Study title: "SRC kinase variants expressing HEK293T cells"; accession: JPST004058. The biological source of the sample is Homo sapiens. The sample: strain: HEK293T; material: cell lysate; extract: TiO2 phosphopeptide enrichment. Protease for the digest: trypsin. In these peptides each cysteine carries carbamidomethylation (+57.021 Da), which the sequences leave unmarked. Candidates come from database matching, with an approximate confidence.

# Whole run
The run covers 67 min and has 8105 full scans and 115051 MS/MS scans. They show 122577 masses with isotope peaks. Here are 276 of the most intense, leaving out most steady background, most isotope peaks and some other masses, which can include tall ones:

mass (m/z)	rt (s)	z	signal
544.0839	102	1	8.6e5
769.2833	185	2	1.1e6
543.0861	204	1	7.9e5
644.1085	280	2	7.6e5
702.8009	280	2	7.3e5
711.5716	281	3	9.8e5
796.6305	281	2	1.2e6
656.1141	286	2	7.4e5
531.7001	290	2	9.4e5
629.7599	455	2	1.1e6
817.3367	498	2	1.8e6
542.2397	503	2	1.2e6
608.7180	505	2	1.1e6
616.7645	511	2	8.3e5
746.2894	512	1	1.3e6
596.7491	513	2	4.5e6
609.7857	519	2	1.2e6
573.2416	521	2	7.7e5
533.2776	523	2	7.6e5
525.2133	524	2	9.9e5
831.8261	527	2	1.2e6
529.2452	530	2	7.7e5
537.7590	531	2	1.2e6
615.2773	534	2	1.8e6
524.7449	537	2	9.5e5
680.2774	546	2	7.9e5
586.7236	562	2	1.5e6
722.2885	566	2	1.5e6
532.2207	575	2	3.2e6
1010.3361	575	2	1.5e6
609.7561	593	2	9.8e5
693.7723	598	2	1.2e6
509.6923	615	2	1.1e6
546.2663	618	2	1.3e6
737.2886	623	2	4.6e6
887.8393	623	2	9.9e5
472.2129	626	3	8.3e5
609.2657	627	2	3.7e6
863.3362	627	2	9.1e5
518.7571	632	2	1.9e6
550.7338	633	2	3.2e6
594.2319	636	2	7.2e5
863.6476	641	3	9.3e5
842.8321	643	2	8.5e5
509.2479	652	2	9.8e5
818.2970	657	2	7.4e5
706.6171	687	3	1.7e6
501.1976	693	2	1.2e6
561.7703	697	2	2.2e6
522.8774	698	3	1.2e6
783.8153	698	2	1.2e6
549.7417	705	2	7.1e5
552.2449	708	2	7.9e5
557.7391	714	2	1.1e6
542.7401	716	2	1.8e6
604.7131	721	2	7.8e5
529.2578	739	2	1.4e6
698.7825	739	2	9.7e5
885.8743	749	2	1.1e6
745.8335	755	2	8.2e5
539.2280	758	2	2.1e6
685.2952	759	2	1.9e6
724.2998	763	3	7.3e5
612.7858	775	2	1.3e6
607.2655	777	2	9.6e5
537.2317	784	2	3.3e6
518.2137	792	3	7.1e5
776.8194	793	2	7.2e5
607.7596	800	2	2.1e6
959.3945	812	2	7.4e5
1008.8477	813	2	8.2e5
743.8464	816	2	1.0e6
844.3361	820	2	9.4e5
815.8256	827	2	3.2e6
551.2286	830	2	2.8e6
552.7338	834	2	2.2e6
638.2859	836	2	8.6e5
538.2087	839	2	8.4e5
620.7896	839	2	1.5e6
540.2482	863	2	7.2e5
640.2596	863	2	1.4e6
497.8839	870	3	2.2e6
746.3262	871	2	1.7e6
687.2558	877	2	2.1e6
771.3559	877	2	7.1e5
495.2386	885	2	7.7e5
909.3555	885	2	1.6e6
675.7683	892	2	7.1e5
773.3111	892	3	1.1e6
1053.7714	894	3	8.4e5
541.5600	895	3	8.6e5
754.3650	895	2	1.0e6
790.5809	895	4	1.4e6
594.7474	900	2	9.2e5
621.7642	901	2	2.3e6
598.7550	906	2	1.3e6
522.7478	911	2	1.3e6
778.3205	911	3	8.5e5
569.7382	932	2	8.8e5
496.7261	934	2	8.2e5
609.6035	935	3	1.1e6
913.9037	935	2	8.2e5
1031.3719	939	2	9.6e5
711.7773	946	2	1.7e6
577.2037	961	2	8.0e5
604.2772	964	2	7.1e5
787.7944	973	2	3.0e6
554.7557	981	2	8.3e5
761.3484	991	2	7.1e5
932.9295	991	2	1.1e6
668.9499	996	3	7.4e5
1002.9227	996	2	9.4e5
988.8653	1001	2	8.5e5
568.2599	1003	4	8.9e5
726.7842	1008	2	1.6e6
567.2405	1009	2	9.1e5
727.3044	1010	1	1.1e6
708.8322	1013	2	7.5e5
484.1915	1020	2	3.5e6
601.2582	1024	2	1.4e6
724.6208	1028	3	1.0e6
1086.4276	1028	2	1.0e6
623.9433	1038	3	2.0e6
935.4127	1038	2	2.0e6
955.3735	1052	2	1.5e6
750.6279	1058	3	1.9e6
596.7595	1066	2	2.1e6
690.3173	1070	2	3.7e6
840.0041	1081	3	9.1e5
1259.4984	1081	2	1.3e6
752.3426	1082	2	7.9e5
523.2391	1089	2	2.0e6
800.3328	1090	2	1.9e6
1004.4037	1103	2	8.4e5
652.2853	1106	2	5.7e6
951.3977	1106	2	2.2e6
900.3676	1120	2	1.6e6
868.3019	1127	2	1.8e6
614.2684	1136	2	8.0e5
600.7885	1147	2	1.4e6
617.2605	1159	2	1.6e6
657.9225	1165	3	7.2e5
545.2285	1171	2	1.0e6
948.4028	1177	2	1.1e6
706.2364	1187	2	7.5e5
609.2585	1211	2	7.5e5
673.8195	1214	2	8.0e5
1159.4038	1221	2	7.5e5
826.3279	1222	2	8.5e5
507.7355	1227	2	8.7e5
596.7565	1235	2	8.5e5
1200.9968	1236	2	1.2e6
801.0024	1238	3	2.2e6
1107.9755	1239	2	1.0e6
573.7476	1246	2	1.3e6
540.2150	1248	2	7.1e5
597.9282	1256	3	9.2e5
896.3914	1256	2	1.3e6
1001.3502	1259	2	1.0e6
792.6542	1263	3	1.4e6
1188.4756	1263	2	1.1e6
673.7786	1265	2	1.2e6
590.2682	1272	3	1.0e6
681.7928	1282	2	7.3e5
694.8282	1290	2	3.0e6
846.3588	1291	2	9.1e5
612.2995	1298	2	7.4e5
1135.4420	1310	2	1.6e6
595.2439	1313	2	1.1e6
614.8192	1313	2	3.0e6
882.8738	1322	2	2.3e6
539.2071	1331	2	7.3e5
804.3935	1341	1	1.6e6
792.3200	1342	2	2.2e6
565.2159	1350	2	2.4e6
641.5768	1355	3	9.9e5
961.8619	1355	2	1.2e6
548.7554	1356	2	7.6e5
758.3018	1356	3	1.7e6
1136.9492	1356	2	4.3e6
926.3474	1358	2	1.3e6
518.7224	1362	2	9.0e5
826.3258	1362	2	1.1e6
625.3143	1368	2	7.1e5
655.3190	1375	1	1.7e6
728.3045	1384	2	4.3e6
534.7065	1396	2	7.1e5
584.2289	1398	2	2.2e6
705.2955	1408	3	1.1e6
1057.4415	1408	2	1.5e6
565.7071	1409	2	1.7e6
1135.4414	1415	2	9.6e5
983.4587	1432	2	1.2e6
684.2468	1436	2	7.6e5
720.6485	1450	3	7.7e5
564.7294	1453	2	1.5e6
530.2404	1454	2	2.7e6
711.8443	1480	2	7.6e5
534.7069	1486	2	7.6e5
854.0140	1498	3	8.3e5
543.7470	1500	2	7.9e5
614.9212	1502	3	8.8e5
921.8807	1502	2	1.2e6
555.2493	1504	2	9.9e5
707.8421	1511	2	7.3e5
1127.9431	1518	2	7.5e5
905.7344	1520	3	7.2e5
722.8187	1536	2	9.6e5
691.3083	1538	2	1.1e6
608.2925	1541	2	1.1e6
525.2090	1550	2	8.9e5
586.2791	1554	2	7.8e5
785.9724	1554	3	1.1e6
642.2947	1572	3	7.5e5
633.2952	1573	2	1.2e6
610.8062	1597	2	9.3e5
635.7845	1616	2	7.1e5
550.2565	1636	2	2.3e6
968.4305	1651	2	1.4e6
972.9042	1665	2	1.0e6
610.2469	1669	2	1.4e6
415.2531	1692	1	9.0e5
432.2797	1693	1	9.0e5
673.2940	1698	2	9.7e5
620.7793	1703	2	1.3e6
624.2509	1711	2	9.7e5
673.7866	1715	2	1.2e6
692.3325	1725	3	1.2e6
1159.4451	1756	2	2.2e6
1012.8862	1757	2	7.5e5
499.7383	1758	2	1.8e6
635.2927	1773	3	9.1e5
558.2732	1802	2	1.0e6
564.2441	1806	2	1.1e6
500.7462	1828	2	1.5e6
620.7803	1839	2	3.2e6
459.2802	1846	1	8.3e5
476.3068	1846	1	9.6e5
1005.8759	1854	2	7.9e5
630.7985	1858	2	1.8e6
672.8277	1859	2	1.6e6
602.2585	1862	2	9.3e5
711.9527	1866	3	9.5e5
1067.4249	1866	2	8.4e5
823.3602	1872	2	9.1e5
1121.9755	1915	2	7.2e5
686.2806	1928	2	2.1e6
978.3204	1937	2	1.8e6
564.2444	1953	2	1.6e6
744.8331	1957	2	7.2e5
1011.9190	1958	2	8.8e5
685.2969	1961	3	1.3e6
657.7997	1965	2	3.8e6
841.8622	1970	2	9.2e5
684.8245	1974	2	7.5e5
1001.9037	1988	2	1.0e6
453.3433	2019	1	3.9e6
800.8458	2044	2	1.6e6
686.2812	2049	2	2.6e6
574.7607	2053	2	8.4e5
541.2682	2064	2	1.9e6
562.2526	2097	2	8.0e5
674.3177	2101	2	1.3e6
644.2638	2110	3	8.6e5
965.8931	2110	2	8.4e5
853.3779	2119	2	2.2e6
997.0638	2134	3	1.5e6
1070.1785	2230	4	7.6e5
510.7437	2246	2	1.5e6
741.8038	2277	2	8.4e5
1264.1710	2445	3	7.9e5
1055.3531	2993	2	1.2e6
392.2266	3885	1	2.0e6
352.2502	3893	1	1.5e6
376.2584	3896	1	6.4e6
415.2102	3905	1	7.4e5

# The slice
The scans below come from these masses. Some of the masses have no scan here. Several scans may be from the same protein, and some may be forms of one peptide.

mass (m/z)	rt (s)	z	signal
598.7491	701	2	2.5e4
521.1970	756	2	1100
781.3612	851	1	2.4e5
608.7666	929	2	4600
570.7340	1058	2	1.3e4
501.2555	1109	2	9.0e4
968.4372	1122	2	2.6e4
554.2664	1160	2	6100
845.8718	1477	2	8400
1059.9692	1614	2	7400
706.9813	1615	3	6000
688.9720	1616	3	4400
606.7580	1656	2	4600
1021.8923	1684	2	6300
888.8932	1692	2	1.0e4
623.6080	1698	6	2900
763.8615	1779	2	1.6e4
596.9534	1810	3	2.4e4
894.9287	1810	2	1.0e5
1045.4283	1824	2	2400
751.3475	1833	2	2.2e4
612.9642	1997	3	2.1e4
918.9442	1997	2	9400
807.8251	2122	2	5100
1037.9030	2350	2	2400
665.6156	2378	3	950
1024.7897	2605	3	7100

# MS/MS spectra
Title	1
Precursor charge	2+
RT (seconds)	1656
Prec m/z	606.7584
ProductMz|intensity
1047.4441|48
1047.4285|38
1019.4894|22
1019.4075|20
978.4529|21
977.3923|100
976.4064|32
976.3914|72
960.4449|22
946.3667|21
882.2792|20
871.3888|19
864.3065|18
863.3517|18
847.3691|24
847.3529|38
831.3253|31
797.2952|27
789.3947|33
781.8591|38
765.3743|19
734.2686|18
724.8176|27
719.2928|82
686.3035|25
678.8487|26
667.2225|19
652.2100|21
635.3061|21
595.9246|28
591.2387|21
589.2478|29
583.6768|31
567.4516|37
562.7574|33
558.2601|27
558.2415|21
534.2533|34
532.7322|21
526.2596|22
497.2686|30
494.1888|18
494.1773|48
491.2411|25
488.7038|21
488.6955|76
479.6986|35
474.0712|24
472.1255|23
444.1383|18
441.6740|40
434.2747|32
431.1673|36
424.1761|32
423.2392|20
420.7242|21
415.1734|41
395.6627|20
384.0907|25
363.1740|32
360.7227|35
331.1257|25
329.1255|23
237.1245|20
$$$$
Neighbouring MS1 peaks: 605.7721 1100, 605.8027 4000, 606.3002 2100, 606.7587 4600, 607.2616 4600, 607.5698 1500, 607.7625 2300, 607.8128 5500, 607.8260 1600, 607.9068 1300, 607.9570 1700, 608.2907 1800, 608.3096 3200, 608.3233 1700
Fragment ions: none
Matches: not identified

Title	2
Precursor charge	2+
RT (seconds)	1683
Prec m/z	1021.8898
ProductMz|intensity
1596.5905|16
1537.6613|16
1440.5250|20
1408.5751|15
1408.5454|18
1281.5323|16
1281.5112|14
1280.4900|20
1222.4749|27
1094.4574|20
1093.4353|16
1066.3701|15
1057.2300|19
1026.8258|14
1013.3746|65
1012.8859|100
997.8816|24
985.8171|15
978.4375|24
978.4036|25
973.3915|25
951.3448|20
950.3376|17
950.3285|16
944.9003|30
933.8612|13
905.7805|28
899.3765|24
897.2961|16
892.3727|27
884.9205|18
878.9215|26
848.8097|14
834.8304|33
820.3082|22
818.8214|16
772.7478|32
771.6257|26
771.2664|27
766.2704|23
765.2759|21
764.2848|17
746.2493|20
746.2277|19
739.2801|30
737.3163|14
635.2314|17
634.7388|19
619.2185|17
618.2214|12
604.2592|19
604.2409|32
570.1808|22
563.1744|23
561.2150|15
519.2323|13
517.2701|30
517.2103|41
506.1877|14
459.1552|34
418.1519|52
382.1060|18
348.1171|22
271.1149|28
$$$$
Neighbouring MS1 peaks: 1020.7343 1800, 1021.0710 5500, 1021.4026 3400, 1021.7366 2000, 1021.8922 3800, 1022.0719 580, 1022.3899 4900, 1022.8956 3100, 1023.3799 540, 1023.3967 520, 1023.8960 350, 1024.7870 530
Fragment ions: 418.1519 = y2 +Y(ph)R; 517.2103 = y3 +V; 604.2409 = y4 +S; 978.4036 = y7 +CTL; 1093.4353 = y8 +D; 1222.4749 = y9 +E; 1408.5454 = y11 +EG; 506.1877 = b5; 635.2314 = b6 +E; 764.2848 = b7 +E; 950.3376 = b9 +GE; 933.8612 = y15-H2O(2+); 1012.8859 = p-H2O(2+); 1013.3746 = p-NH3(2+); 951.3448 = b9 iso1
Matches:
1) SASMEEEGEDCTLSVY(ph)R (99%)

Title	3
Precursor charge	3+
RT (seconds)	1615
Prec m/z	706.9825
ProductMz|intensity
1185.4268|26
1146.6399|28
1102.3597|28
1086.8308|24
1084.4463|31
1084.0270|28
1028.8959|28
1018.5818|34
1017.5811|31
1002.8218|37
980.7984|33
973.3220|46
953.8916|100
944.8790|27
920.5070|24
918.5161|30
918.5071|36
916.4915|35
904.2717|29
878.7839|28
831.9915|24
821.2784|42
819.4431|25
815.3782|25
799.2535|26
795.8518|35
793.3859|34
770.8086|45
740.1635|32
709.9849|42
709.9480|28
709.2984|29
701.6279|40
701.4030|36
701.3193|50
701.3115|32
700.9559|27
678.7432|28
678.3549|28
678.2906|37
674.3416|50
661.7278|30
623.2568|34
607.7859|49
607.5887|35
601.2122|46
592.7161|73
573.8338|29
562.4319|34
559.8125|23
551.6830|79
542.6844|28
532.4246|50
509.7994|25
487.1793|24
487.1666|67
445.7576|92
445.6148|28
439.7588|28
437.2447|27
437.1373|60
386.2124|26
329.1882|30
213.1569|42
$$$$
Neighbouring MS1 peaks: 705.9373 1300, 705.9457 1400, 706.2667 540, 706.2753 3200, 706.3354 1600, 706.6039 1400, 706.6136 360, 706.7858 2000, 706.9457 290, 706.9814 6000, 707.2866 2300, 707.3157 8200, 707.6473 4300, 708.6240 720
Fragment ions: 329.1882 = y3 +PGR; 386.2124 = y4 +G; 973.3220 = y7 +TY(ph)Y(ph); 487.1666 = y7(2+); 1102.3597 = y8 +E; 551.6830 = y8(2+); 601.2122 = y9(2+) +V; 953.8916 = y15(2+); 213.1569 = b2 +IV; 918.5071 = b8; 1017.5811 = b9 +V; 542.6844 = y8-H2O(2+); 592.7161 = y9-NH3(2+); 944.8790 = y15-H2O(2+); 701.3115 = p-NH3(3+); 1018.5818 = b9 iso1
Matches:
1) IVETHQPIVETY(ph)Y(ph)GPGR (85%)
2) something unlisted (15%)

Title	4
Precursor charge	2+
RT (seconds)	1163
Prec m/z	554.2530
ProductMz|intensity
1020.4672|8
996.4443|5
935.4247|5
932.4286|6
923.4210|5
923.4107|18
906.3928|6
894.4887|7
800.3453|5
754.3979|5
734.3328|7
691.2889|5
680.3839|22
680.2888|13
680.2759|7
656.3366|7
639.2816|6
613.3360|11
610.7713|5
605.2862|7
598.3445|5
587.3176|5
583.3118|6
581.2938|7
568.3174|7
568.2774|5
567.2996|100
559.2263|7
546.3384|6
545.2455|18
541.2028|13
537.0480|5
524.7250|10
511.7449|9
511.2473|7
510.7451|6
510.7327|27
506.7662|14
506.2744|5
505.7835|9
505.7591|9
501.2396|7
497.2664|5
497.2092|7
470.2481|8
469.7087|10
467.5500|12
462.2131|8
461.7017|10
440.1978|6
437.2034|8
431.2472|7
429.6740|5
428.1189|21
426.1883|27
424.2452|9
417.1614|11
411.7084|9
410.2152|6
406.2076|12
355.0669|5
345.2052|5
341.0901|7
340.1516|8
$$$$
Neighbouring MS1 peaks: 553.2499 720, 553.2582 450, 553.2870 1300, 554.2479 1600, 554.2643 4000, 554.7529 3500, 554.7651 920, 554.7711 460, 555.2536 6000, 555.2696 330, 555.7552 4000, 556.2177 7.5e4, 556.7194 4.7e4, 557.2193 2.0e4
Fragment ions: 470.2481 = y4; 567.2996 = y5 +P; 680.3839 = y6 +L; 923.4107 = y7 +Y(ph); 462.2131 = y7(2+); 1020.4672 = y8 +P; 510.7327 = y8(2+); 428.1189 = b3 +SPY(ph); 541.2028 = b4 +L; 906.3928 = y7-NH3; 545.2455 = p-H2O(2+)
Matches:
1) SPY(ph)LPSAHR (99%)

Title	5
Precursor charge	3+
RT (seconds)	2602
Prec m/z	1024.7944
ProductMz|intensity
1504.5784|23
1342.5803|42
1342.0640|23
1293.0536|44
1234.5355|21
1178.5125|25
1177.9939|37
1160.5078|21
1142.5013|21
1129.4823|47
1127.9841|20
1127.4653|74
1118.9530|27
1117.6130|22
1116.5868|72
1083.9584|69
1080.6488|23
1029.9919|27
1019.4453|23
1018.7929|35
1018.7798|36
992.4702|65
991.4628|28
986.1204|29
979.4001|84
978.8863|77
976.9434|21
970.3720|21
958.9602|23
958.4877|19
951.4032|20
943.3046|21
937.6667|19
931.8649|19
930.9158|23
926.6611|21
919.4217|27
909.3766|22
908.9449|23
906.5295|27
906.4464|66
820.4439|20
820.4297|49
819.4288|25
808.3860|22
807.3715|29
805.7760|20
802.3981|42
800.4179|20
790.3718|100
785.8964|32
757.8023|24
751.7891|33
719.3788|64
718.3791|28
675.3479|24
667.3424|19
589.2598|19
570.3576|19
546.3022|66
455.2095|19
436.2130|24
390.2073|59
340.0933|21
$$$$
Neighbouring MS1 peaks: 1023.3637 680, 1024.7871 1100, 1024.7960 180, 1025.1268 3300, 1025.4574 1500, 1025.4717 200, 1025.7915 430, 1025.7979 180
Fragment ions: 390.2073 = y3 +SQR; 546.3022 = y5 +GV; 675.3479 = y6 +E; 790.3718 = y7 +D; 919.4217 = y8 +E; 751.7891 = y13(2+); 978.8863 = y17(2+); 1083.9584 = y19(2+) +PL; 1127.4653 = y20(2+) +S; 1177.9939 = y21(2+) +T; 1234.5355 = y22(2+) +L; 718.3791 = b6; 819.4288 = b7 +T; 906.4464 = b8 +S; 1116.5868 = b10 +PL; 1160.5078 = y11-H3PO4; 970.3720 = y17-NH3(2+); 1118.9530 = y20-NH3(2+); 802.3981 = b7-NH3; 1018.7929 = p-H2O(3+); 340.0933 = int TS(ph)A
Matches:
1) VLDNYLTSPLPEEVDETS(ph)AEDEGVSQR (60%)
2) VLDNYLTSPLPEEVDET(ph)SAEDEGVSQR (30%)
The site of the modification is ambiguous.

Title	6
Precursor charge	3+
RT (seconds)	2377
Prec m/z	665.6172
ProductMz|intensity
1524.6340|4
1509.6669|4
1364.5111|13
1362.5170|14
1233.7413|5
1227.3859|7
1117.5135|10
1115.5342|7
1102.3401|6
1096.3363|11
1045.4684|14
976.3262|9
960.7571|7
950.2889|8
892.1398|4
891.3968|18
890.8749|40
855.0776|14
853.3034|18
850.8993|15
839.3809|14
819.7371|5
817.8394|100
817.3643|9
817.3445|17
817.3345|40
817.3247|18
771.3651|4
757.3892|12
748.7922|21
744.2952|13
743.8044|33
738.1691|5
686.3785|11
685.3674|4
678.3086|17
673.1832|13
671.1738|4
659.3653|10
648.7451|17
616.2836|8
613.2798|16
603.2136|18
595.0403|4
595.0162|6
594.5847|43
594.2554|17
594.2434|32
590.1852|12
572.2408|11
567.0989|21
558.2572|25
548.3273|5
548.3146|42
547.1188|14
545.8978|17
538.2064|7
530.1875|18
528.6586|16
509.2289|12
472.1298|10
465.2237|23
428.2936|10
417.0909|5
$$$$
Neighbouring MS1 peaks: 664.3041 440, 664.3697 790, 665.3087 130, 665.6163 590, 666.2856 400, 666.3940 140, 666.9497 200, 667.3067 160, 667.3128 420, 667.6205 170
Fragment ions: 548.3146 = y4; 685.3674 = y5 +H; 465.2237 = y7(2+) +DE; 558.2572 = y9(2+) +AD; 743.8044 = y11(2+) +Y(ph)Q; 817.3345 = y12(2+) +F; 890.8749 = y13(2+) +F; 613.2798 = y10-H2O(2+)
Matches:
1) DVFFY(ph)QADDEHYIPR (99%)

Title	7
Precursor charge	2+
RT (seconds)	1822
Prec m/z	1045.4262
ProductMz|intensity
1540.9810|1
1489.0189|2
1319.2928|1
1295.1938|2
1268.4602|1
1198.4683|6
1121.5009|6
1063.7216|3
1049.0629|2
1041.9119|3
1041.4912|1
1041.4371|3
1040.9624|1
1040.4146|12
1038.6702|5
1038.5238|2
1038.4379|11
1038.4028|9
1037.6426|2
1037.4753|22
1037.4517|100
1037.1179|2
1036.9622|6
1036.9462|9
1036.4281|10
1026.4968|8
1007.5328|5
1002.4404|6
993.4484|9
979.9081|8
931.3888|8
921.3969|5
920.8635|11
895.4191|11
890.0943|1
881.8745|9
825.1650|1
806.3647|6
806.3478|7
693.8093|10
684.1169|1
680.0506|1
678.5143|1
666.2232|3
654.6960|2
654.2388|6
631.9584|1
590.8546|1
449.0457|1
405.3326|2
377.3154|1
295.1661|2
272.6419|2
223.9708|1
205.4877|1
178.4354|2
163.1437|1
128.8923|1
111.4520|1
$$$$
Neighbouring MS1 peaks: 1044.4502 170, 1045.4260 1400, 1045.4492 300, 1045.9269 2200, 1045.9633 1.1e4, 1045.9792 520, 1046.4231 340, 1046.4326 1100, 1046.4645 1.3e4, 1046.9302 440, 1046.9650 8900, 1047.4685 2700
Fragment ions: 1040.4146 = y8; 1198.4683 = y10 +TG; 993.4484 = b8; 1121.5009 = b10 +GA; 1036.4281 = p-H2O(2+)
Matches:
1) FYTDVEHTGATSEFY(ph)DK (55%)
2) FYTDVEHTGATS(ph)EFYDK (25%)
3) FYTDVEHTGAT(ph)SEFYDK (5%)
The site of the modification is ambiguous.

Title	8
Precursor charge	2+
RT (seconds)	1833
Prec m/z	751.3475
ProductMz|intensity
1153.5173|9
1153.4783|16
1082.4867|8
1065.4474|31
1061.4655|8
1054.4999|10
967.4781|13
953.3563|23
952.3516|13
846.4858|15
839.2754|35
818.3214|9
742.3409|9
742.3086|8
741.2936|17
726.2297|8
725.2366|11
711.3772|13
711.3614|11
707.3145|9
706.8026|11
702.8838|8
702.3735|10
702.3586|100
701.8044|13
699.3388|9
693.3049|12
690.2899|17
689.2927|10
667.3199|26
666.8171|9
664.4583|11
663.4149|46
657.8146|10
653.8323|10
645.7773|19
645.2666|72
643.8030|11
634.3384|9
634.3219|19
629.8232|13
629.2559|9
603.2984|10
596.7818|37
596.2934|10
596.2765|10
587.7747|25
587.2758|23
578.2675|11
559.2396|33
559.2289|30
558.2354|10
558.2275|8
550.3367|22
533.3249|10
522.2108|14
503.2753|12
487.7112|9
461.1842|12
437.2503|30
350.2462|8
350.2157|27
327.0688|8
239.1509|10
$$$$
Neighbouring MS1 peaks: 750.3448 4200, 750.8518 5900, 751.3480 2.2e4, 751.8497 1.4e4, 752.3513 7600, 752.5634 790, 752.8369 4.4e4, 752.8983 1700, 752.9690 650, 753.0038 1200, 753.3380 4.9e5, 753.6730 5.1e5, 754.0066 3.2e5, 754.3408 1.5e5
Fragment ions: 461.1842 = y3 +Y(ph)AK; 558.2354 = y4 +P; 725.2366 = y5 +S(ph); 839.2754 = y6 +N; 952.3516 = y7 +L; 1065.4474 = y8 +I; 645.2666 = y10(2+) +HS; 701.8044 = y11(2+) +I; 350.2157 = b3 +VIH; 437.2503 = b4 +S; 550.3367 = b5 +I; 663.4149 = b6 +L; 741.2936 = y6-H3PO4; 967.4781 = y8-H3PO4; 1054.4999 = y9-H3PO4; 596.2765 = y10-H3PO4(2+); 693.3049 = y11-NH3(2+); 846.4858 = b8-H3PO4; 702.3586 = p-H3PO4(2+); 742.3409 = p-H2O(2+)
Matches:
1) VIHSILNS(ph)PY(ph)AK (99%)

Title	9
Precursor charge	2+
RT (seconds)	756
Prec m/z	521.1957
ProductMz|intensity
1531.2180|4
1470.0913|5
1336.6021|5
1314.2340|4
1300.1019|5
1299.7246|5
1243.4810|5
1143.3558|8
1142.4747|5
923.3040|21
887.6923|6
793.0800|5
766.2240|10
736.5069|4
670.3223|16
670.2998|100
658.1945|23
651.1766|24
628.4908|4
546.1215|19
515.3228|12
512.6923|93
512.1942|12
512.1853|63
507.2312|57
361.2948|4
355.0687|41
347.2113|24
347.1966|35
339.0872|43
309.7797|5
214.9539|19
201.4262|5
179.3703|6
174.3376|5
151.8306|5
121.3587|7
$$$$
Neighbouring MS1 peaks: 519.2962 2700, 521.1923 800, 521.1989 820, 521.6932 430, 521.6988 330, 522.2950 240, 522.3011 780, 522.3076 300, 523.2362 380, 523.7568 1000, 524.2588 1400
Fragment ions: 507.2312 = y4; 670.2998 = y5 +Y; 766.2240 = b5; 355.0687 = b2-NH3; 512.1942 = p-H2O(2+); 512.6923 = p-NH3(2+)
Matches:
1) QY(ph)YCATR (90%)

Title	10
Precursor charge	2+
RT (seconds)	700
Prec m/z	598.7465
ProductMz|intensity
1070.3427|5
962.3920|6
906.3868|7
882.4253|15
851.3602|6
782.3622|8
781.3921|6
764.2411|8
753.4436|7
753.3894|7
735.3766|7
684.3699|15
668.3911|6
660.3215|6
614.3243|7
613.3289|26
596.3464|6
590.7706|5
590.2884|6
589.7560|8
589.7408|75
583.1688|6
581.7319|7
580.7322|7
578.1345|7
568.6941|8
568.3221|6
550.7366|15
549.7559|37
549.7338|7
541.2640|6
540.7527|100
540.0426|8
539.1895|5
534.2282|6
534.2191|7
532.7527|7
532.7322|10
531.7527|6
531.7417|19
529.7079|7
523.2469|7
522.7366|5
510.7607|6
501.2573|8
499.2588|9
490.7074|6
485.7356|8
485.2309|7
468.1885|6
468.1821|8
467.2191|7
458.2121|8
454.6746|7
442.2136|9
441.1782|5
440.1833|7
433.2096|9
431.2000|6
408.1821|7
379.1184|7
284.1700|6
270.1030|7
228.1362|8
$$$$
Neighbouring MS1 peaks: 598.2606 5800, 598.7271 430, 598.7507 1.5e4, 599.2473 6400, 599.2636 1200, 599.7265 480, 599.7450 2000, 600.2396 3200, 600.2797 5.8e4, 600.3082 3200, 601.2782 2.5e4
Fragment ions: 284.1700 = y2 +HK; 613.3289 = y5 +SEL; 684.3699 = y6 +A; 851.3602 = y7 +S(ph); 490.7074 = y8(2+) +E; 534.2282 = y9(2+) +S; 753.3894 = y7-H3PO4; 882.4253 = y8-H3PO4; 962.3920 = y8-H2O; 485.2309 = y9-H3PO4(2+); 549.7559 = p-H3PO4(2+); 589.7408 = p-H2O(2+); 485.7356 = y9-H3PO4(2+) iso1
Matches:
1) ESES(ph)ASELHK (98%)

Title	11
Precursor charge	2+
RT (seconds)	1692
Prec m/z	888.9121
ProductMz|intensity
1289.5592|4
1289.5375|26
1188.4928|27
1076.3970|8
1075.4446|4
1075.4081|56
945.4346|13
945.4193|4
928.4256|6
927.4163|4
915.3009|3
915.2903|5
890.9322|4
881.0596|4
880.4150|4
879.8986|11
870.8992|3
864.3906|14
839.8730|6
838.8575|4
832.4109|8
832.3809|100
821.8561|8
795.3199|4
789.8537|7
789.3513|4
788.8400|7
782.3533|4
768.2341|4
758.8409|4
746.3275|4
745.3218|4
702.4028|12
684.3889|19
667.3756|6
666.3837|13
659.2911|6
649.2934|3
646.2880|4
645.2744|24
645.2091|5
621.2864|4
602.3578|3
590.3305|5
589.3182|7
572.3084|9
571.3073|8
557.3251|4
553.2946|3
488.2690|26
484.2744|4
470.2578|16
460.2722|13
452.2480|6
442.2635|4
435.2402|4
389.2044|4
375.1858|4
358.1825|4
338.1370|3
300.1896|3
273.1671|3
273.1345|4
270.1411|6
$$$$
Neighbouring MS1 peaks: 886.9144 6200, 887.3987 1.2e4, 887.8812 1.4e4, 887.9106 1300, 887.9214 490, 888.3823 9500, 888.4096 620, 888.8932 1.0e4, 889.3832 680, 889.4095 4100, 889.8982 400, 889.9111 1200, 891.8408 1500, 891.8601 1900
Fragment ions: 832.3809 = y8; 1075.4081 = y9 +Y(ph); 1188.4928 = y10 +I; 1289.5375 = y11 +T; 645.2744 = y11(2+); 745.3218 = y13(2+) +SI; 788.8400 = y14(2+) +S; 375.1858 = b4; 488.2690 = b5 +I; 589.3182 = b6 +T; 702.4028 = b7 +I; 945.4346 = b8 +Y(ph); 270.1411 = b3-H2O; 470.2578 = b5-H2O; 571.3073 = b6-H2O; 684.3889 = b7-H2O; 927.4163 = b8-H2O; 460.2722 = a5; 879.8986 = p-H2O(2+); 389.2044 = int TSSI
Matches:
1) VTSSITIY(ph)PSDSSSPR (90%)

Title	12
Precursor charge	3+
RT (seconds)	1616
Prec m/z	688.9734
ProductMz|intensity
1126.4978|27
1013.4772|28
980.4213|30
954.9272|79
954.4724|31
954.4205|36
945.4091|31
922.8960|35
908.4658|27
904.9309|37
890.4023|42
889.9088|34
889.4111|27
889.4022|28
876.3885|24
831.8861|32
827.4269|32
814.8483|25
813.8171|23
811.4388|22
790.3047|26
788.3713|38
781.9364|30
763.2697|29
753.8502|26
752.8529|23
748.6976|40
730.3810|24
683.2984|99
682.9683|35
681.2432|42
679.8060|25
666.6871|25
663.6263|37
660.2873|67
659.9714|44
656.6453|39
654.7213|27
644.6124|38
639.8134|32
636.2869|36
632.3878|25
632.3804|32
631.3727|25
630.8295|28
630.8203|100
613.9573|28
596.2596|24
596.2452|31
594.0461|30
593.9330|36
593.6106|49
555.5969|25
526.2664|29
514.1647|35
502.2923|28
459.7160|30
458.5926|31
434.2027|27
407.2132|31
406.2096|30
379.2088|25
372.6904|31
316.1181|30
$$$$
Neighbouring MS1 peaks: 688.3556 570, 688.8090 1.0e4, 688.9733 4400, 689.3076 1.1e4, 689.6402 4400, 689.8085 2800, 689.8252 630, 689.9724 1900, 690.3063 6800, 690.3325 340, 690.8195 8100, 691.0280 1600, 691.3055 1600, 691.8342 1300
Fragment ions: 631.3727 = y5; 1126.4978 = y8 +DHY(ph); 752.8529 = y11(2+) +HIQ; 788.3713 = y12(2+) +A; 831.8861 = y13(2+) +S; 889.4022 = y14(2+) +D; 636.2869 = y15(3+) +E; 596.2596 = b11(2+); 945.4091 = y15-NH3(2+); 682.9683 = p-H2O(3+); 683.2984 = p-NH3(3+); 889.9088 = y14(2+) iso1; 890.4023 = y14(2+) iso2
Matches:
1) SAEDSAHIQDHY(ph)TLLER (90%)

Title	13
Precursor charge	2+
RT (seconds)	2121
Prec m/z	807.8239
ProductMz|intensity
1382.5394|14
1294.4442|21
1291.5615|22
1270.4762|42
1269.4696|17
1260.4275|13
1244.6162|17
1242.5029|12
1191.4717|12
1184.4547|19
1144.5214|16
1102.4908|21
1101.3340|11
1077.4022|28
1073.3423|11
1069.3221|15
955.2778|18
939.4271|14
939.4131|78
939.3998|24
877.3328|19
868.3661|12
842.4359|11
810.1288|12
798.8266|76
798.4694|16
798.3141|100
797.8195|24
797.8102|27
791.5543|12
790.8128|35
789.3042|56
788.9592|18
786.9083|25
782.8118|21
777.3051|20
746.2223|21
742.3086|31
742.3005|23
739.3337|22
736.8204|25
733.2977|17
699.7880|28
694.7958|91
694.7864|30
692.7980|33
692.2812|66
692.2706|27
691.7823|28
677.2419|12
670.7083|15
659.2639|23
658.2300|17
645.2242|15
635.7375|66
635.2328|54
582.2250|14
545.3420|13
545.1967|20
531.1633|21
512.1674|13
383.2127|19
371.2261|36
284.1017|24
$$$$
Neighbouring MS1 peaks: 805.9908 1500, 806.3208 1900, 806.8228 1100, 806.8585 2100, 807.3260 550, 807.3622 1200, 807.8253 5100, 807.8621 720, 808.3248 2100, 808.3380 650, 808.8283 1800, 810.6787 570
Fragment ions: 383.2127 = y3 +AHR; 739.3337 = y5 +Y(ph)L; 868.3661 = y6 +E; 939.4131 = y7 +A; 1269.4696 = y9 +SY(ph); 635.2328 = y9(2+); 1382.5394 = y10 +L; 691.7823 = y10(2+); 742.3005 = y11(2+) +T; 733.2977 = y11-H2O(2+); 658.2300 = b5-H2O; 1101.3340 = b8-H2O; 798.8266 = p-H2O(2+); 545.1967 = int TLSY(ph); 635.7375 = y9(2+) iso1
Matches:
1) MTLSY(ph)AEY(ph)LAHR (95%)

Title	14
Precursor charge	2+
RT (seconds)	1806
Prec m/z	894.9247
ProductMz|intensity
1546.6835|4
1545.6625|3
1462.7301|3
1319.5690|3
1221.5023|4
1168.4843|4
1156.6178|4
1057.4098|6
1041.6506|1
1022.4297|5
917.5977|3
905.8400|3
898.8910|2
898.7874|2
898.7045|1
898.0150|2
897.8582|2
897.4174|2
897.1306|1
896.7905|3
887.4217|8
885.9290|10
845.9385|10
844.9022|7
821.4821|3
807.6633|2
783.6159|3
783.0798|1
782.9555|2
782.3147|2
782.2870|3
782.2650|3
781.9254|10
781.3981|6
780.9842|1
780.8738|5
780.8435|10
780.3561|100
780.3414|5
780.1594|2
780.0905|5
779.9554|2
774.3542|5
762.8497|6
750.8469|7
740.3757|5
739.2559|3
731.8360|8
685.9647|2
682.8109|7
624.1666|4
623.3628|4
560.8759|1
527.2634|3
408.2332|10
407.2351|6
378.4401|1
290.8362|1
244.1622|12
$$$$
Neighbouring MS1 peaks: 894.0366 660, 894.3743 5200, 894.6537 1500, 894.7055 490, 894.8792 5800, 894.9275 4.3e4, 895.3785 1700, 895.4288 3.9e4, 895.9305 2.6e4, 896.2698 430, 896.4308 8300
Fragment ions: 244.1622 = y2 +PK; 407.2351 = y3 +Y; 821.4821 = y7; 731.8360 = y12(2+); 780.3561 = y13(2+) +P; 1168.4843 = b10; 1545.6625 = b13 +TLY; 682.8109 = b12-H2O(2+); 845.9385 = p-H3PO4(2+); 885.9290 = p-H2O(2+)
Matches:
1) TKPPEGY(ph)DTVTLYPK (90%)

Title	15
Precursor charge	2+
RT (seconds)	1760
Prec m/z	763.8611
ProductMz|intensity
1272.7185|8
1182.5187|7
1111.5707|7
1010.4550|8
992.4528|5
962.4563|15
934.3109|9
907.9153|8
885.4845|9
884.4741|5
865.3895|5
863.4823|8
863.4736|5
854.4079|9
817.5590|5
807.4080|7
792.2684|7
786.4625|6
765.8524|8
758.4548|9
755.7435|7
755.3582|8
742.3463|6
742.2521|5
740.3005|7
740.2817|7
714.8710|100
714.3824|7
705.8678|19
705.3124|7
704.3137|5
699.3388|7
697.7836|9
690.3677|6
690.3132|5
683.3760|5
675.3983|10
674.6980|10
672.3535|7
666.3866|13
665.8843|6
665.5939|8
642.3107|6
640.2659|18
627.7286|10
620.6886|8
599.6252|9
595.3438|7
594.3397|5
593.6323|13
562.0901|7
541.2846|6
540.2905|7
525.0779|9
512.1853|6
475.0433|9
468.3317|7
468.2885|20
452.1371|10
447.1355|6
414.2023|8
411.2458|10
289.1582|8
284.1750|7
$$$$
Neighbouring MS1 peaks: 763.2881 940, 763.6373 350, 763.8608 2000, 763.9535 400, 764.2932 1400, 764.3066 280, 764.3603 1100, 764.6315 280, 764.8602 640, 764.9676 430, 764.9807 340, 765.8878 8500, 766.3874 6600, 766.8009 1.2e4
Fragment ions: 468.2885 = y4; 1182.5187 = y10; 512.1853 = b4; 594.3397 = y6-H3PO4; 414.2023 = b4-H3PO4; 704.3137 = b6-H2O; 714.8710 = p-H3PO4(2+); 755.3582 = p-NH3(2+)
Matches:
1) RSTS(ph)PIIGS(ph)PPVR (65%)
2) RS(ph)TSPIIGS(ph)PPVR (20%)
3) RST(ph)SPIIGS(ph)PPVR (5%)
The site of the modification is ambiguous.

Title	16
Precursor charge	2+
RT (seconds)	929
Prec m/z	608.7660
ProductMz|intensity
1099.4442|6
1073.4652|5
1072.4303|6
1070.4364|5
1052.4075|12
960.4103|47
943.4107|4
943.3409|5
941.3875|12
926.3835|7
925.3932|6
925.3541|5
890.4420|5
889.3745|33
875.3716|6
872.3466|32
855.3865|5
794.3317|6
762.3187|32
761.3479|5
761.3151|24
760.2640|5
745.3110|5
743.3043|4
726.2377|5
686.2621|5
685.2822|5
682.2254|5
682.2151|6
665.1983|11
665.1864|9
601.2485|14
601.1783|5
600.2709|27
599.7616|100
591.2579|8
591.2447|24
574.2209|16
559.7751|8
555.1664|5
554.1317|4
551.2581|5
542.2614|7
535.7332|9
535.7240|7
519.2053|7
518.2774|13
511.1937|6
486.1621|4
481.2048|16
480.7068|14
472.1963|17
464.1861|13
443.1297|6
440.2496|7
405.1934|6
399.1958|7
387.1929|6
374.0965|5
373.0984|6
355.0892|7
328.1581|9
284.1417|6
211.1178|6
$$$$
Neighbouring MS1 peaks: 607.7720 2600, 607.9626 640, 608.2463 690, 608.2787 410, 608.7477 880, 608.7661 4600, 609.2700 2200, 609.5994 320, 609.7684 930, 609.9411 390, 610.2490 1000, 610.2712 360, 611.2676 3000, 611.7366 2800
Fragment ions: 405.1934 = y3 +EEK; 518.2774 = y4 +L; 761.3151 = y5 +Y(ph); 889.3745 = y6 +Q; 960.4103 = y7 +A; 480.7068 = y7(2+); 328.1581 = b3 +QQA; 941.3875 = b7; 1070.4364 = b8 +E; 387.1929 = y3-H2O; 743.3043 = y5-H2O; 872.3466 = y6-NH3; 472.1963 = y7-NH3(2+); 535.7332 = y8-H2O(2+); 682.2254 = b5-NH3; 794.3317 = b6-H2O; 1052.4075 = b8-H2O; 559.7751 = p-H3PO4(2+); 599.7616 = p-H2O(2+); 486.1621 = int Y(ph)LE; 481.2048 = y7(2+) iso1
Matches:
1) QQAQY(ph)LEEK (99%)

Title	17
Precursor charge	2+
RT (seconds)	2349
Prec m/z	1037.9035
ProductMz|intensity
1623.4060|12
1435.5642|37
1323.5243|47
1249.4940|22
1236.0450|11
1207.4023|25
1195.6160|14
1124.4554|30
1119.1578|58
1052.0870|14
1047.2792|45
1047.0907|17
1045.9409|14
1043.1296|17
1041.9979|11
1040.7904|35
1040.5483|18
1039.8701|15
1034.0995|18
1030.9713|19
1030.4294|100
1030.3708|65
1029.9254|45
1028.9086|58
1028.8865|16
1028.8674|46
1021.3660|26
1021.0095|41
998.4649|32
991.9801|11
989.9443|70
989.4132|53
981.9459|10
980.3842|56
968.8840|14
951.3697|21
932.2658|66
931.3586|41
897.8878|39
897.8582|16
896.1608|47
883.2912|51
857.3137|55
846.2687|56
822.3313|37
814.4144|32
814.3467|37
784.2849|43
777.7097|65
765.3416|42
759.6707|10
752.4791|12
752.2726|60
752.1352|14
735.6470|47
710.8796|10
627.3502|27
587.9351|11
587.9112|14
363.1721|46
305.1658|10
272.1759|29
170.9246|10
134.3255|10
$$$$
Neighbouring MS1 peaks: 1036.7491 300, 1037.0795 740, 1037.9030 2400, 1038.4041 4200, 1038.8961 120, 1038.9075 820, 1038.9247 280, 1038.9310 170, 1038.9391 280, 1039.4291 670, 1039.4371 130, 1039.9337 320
Fragment ions: 272.1759 = y2 +PR; 765.3416 = y5 +HY(ph)I; 1124.4554 = y8 +DDE; 1323.5243 = y10 +QA; 857.3137 = y12(2+) +FY(ph); 980.3842 = y14(2+) +VF; 752.2726 = b5; 951.3697 = b7 +QA; 1028.9086 = p-H2O(2+)
Matches:
1) DVFFY(ph)QADDEHY(ph)IPR (90%)

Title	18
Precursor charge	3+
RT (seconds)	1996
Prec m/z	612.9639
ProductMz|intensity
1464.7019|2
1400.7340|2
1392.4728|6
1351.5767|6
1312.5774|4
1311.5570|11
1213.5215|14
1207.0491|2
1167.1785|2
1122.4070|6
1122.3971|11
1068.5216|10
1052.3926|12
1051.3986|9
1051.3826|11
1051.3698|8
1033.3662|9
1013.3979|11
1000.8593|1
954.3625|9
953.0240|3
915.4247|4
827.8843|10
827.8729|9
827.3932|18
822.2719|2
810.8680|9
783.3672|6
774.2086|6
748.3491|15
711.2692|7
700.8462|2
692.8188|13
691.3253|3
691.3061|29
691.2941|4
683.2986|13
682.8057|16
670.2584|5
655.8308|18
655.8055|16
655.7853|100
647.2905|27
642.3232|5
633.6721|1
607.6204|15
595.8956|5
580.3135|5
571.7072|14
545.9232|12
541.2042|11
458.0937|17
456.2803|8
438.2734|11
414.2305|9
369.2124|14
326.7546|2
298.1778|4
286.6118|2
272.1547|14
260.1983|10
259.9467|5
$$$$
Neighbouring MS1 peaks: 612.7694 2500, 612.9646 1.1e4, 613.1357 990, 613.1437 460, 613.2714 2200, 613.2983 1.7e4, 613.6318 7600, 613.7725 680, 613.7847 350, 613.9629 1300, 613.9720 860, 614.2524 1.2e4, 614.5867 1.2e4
Fragment ions: 260.1983 = y2 +IK; 1013.3979 = y7; 1213.5215 = y9 +SI; 655.7853 = y10(2+) +P; 691.3061 = y11(2+) +A; 783.3672 = y13(2+) +AL; 456.2803 = b5; 682.8057 = y11-NH3(2+); 438.2734 = b5-H2O; 580.3135 = p-H3PO4(3+); 298.1778 = int PSI; 369.2124 = int LAPS; 541.2042 = int PSIY(ph)
Matches:
1) LASALAPSIY(ph)EHEDIK (90%)

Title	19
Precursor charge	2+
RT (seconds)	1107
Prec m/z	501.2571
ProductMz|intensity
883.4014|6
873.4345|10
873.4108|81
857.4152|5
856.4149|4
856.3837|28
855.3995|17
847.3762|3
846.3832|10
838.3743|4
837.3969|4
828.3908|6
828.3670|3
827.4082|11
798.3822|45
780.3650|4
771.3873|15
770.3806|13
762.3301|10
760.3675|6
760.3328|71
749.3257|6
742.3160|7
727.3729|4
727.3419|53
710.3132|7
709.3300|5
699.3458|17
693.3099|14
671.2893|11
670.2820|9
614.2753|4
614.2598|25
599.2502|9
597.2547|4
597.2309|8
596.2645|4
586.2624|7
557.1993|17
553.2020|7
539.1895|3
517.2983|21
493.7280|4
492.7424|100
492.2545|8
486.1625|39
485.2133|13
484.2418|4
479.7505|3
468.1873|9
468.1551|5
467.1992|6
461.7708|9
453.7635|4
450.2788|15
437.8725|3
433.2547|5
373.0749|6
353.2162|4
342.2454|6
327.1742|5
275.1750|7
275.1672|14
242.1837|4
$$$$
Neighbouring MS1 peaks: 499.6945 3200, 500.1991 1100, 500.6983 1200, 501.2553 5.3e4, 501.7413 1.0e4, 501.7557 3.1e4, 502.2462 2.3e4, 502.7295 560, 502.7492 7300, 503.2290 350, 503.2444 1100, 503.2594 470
Fragment ions: 275.1750 = y3 +AGK; 517.2983 = y5 +EL; 760.3328 = y6 +Y(ph); 873.4108 = y7 +I; 242.1837 = b2 +KI; 485.2133 = b3 +Y(ph); 614.2598 = b4 +E; 727.3419 = b5 +L; 798.3822 = b6 +A; 855.3995 = b7 +G; 742.3160 = y6-H2O; 856.3837 = y7-NH3; 467.1992 = b3-H2O; 468.1873 = b3-NH3; 597.2309 = b4-NH3; 709.3300 = b5-H2O; 710.3132 = b5-NH3; 780.3650 = b6-H2O; 837.3969 = b7-H2O; 838.3743 = b7-NH3; 586.2624 = a4; 699.3458 = a5; 770.3806 = a6; 827.4082 = a7; 492.2545 = p-H2O(2+); 492.7424 = p-NH3(2+); 468.1551 = int IY(ph)E-H2O; 486.1625 = int IY(ph)E; 557.1993 = int Y(ph)ELA; 599.2502 = int IY(ph)EL
Matches:
1) KIY(ph)ELAGK (99%)

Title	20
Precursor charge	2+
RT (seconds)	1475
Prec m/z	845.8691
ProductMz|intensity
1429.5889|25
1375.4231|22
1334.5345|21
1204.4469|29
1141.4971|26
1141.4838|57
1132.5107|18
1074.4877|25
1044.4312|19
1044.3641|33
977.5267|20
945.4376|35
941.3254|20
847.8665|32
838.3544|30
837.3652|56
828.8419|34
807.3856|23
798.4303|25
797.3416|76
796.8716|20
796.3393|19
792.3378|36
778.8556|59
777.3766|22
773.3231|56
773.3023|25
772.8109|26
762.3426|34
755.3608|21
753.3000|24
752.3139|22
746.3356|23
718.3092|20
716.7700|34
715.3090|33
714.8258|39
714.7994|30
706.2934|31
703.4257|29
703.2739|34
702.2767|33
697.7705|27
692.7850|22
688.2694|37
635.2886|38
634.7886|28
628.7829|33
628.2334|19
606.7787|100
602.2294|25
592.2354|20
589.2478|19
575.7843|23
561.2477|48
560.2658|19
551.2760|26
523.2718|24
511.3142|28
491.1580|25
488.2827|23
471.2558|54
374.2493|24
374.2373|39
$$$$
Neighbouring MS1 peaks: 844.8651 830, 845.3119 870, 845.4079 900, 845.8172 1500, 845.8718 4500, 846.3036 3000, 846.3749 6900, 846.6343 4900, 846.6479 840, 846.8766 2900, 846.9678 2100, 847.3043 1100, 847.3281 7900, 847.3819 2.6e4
Fragment ions: 374.2373 = y3 +NLK; 488.2827 = y4 +N; 945.4376 = y7 +Y(ph)TI; 1074.4877 = y8 +E; 634.7886 = y10(2+) +GH; 714.7994 = y11(2+) +C; 796.3393 = y12(2+) +Y; 602.2294 = b9(2+); 772.8109 = b12(2+) +NNL; 471.2558 = y4-NH3; 706.2934 = y11-NH3(2+); 796.8716 = p-H3PO4(2+); 837.3652 = p-NH3(2+); 635.2886 = y10(2+) iso1
Matches:
1) VYCGHEY(ph)TINNLK (98%)

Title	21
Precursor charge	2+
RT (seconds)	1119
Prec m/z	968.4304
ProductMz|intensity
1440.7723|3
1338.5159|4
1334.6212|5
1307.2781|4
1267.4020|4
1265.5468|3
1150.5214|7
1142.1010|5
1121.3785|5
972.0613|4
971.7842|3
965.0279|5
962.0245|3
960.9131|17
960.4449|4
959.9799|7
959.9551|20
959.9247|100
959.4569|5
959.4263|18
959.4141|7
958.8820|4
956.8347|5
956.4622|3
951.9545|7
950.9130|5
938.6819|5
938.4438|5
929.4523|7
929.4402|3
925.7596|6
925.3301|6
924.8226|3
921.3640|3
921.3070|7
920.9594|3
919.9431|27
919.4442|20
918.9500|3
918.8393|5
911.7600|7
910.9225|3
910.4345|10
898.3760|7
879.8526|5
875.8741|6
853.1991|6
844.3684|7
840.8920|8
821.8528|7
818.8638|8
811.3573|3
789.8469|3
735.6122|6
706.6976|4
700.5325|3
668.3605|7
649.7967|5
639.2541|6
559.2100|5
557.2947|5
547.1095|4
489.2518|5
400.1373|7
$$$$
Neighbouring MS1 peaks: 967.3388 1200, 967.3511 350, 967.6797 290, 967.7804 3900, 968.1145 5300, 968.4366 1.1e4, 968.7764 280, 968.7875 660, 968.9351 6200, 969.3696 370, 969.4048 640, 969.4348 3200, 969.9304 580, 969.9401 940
Fragment ions: 919.4442 = y9; 959.4263 = p-H2O(2+); 959.9247 = p-NH3(2+)
Matches:
1) FHCQNGCILGDEMGLGK (60%)
2) something unlisted (40%)

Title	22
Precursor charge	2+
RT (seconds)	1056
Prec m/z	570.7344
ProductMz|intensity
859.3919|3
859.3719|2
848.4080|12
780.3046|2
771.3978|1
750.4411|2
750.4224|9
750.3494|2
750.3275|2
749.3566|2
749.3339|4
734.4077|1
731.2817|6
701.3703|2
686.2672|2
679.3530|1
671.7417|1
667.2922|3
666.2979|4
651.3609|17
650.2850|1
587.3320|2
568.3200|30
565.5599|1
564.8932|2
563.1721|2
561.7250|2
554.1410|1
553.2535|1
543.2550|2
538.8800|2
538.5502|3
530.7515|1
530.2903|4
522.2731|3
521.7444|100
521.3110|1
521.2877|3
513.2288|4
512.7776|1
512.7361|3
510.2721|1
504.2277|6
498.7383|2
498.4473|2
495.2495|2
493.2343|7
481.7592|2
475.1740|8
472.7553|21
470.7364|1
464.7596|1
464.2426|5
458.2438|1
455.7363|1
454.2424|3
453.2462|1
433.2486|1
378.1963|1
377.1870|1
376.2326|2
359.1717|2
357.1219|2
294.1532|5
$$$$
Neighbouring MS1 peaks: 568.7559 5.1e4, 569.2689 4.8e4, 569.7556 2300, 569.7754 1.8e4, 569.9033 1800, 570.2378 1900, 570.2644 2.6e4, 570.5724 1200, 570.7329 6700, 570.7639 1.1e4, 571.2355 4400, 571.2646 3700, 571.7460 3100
Fragment ions: 666.2979 = y5; 294.1532 = b3 +GHV; 475.1740 = b4 +T(ph); 686.2672 = b6 +PN; 568.3200 = y5-H3PO4; 749.3339 = y6-H3PO4; 848.4080 = y7-H3PO4; 493.2343 = y8-H3PO4(2+); 377.1870 = b4-H3PO4; 701.3703 = b7-H3PO4; 521.7444 = p-H3PO4(2+); 561.7250 = p-H2O(2+)
Matches:
1) GHVT(ph)PNLS(ph)R (99%)

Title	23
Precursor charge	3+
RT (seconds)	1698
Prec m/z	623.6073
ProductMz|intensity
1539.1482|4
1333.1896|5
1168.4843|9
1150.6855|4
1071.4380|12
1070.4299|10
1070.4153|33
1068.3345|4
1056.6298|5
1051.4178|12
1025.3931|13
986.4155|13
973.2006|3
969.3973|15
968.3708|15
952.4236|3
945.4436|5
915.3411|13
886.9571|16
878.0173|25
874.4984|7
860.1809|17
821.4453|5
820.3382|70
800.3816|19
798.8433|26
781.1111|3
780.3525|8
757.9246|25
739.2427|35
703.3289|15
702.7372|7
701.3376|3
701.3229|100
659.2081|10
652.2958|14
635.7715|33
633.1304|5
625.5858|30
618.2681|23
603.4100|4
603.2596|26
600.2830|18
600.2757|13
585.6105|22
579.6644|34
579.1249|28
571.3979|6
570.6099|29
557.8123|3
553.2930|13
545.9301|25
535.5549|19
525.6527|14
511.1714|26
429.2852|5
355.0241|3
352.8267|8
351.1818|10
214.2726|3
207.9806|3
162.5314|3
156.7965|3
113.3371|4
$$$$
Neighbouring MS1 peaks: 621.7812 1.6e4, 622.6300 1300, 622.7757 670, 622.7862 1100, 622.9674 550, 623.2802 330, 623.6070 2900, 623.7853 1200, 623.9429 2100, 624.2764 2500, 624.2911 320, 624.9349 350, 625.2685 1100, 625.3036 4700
Fragment ions: 600.2757 = y4; 701.3229 = y5 +T; 820.3382 = y13(2+); 553.2930 = b5; 968.3708 = b8 +GY(ph)D; 1168.4843 = b10 +TV
Matches:
1) TKPPEGY(ph)DTVTLY(ph)PK (90%)

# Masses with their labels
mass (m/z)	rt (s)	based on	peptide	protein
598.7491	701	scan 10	ESES(ph)ASELHK	CHD1L
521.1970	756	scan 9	QY(ph)YCATR	ZFPM2
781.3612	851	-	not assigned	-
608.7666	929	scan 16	QQAQY(ph)LEEK	AKAP13
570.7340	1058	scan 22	GHVT(ph)PNLS(ph)R	GRAMD1A
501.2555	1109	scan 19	KIY(ph)ELAGK	CHD1L
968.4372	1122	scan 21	FHCQNGCILGDEMGLGK (uncertain)	CHD1L, if the peptide is right
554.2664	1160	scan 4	SPY(ph)LPSAHR	TUBG2 (or a close relative)
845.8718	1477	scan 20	VYCGHEY(ph)TINNLK	HAGH
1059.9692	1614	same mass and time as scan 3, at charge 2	IVETHQPIVETY(ph)Y(ph)GPGR	COG4
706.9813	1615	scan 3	IVETHQPIVETY(ph)Y(ph)GPGR	COG4
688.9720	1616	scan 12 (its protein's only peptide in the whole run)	SAEDSAHIQDHY(ph)TLLER	VIPAS39 (rests on one peptide)
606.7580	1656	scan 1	not assigned	-
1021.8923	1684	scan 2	SASMEEEGEDCTLSVY(ph)R	LUZP1
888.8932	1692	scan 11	VTSSITIY(ph)PSDSSSPR	LUZP1
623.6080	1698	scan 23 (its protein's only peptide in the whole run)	TKPPEGY(ph)DTVTLY(ph)PK	PDLIM3 (rests on one peptide)
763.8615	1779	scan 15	RSTS(ph)PIIGS(ph)PPVR (site uncertain)	PATL1
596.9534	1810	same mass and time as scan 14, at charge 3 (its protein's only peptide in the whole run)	TKPPEGY(ph)DTVTLYPK	PDLIM3 (rests on one peptide)
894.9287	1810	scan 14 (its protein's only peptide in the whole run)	TKPPEGY(ph)DTVTLYPK	PDLIM3 (rests on one peptide)
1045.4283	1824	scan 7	FYTDVEHTGATSEFY(ph)DK (site uncertain)	UBE4B
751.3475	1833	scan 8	VIHSILNS(ph)PY(ph)AK	TUBG2 (or a close relative)
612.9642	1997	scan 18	LASALAPSIY(ph)EHEDIK	MCM4
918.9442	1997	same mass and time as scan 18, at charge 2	LASALAPSIY(ph)EHEDIK	MCM4
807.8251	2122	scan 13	MTLSY(ph)AEY(ph)LAHR	AMMECR1
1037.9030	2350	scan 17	DVFFY(ph)QADDEHY(ph)IPR	TUBG2 (or a close relative)
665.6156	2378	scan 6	DVFFY(ph)QADDEHYIPR	TUBG2 (or a close relative)
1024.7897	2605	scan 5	VLDNYLTSPLPEEVDETS(ph)AEDEGVSQR (site uncertain)	CLIC1

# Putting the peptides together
- Scans 2 and 11: 2 peptides of Leucine zipper protein 1 (LUZP1, Q86V48). These scans cover residues 792-807 and 1021-1037 of its 1076 residues.
- Scans 4, 6, 8 and 17: 3 peptides of Tubulin gamma-2 chain (TUBG2, Q9NRH3). These scans cover residues 49-63, 73-84 and 364-372 of its 451 residues. Each could also come from a close relative.
- Scans 10 and 19: 2 peptides of Chromodomain-helicase-DNA-binding protein 1-like (CHD1L, Q86WJ1). These scans cover residues 243-252 and 764-771 of its 897 residues. Scan 21 may belong here too.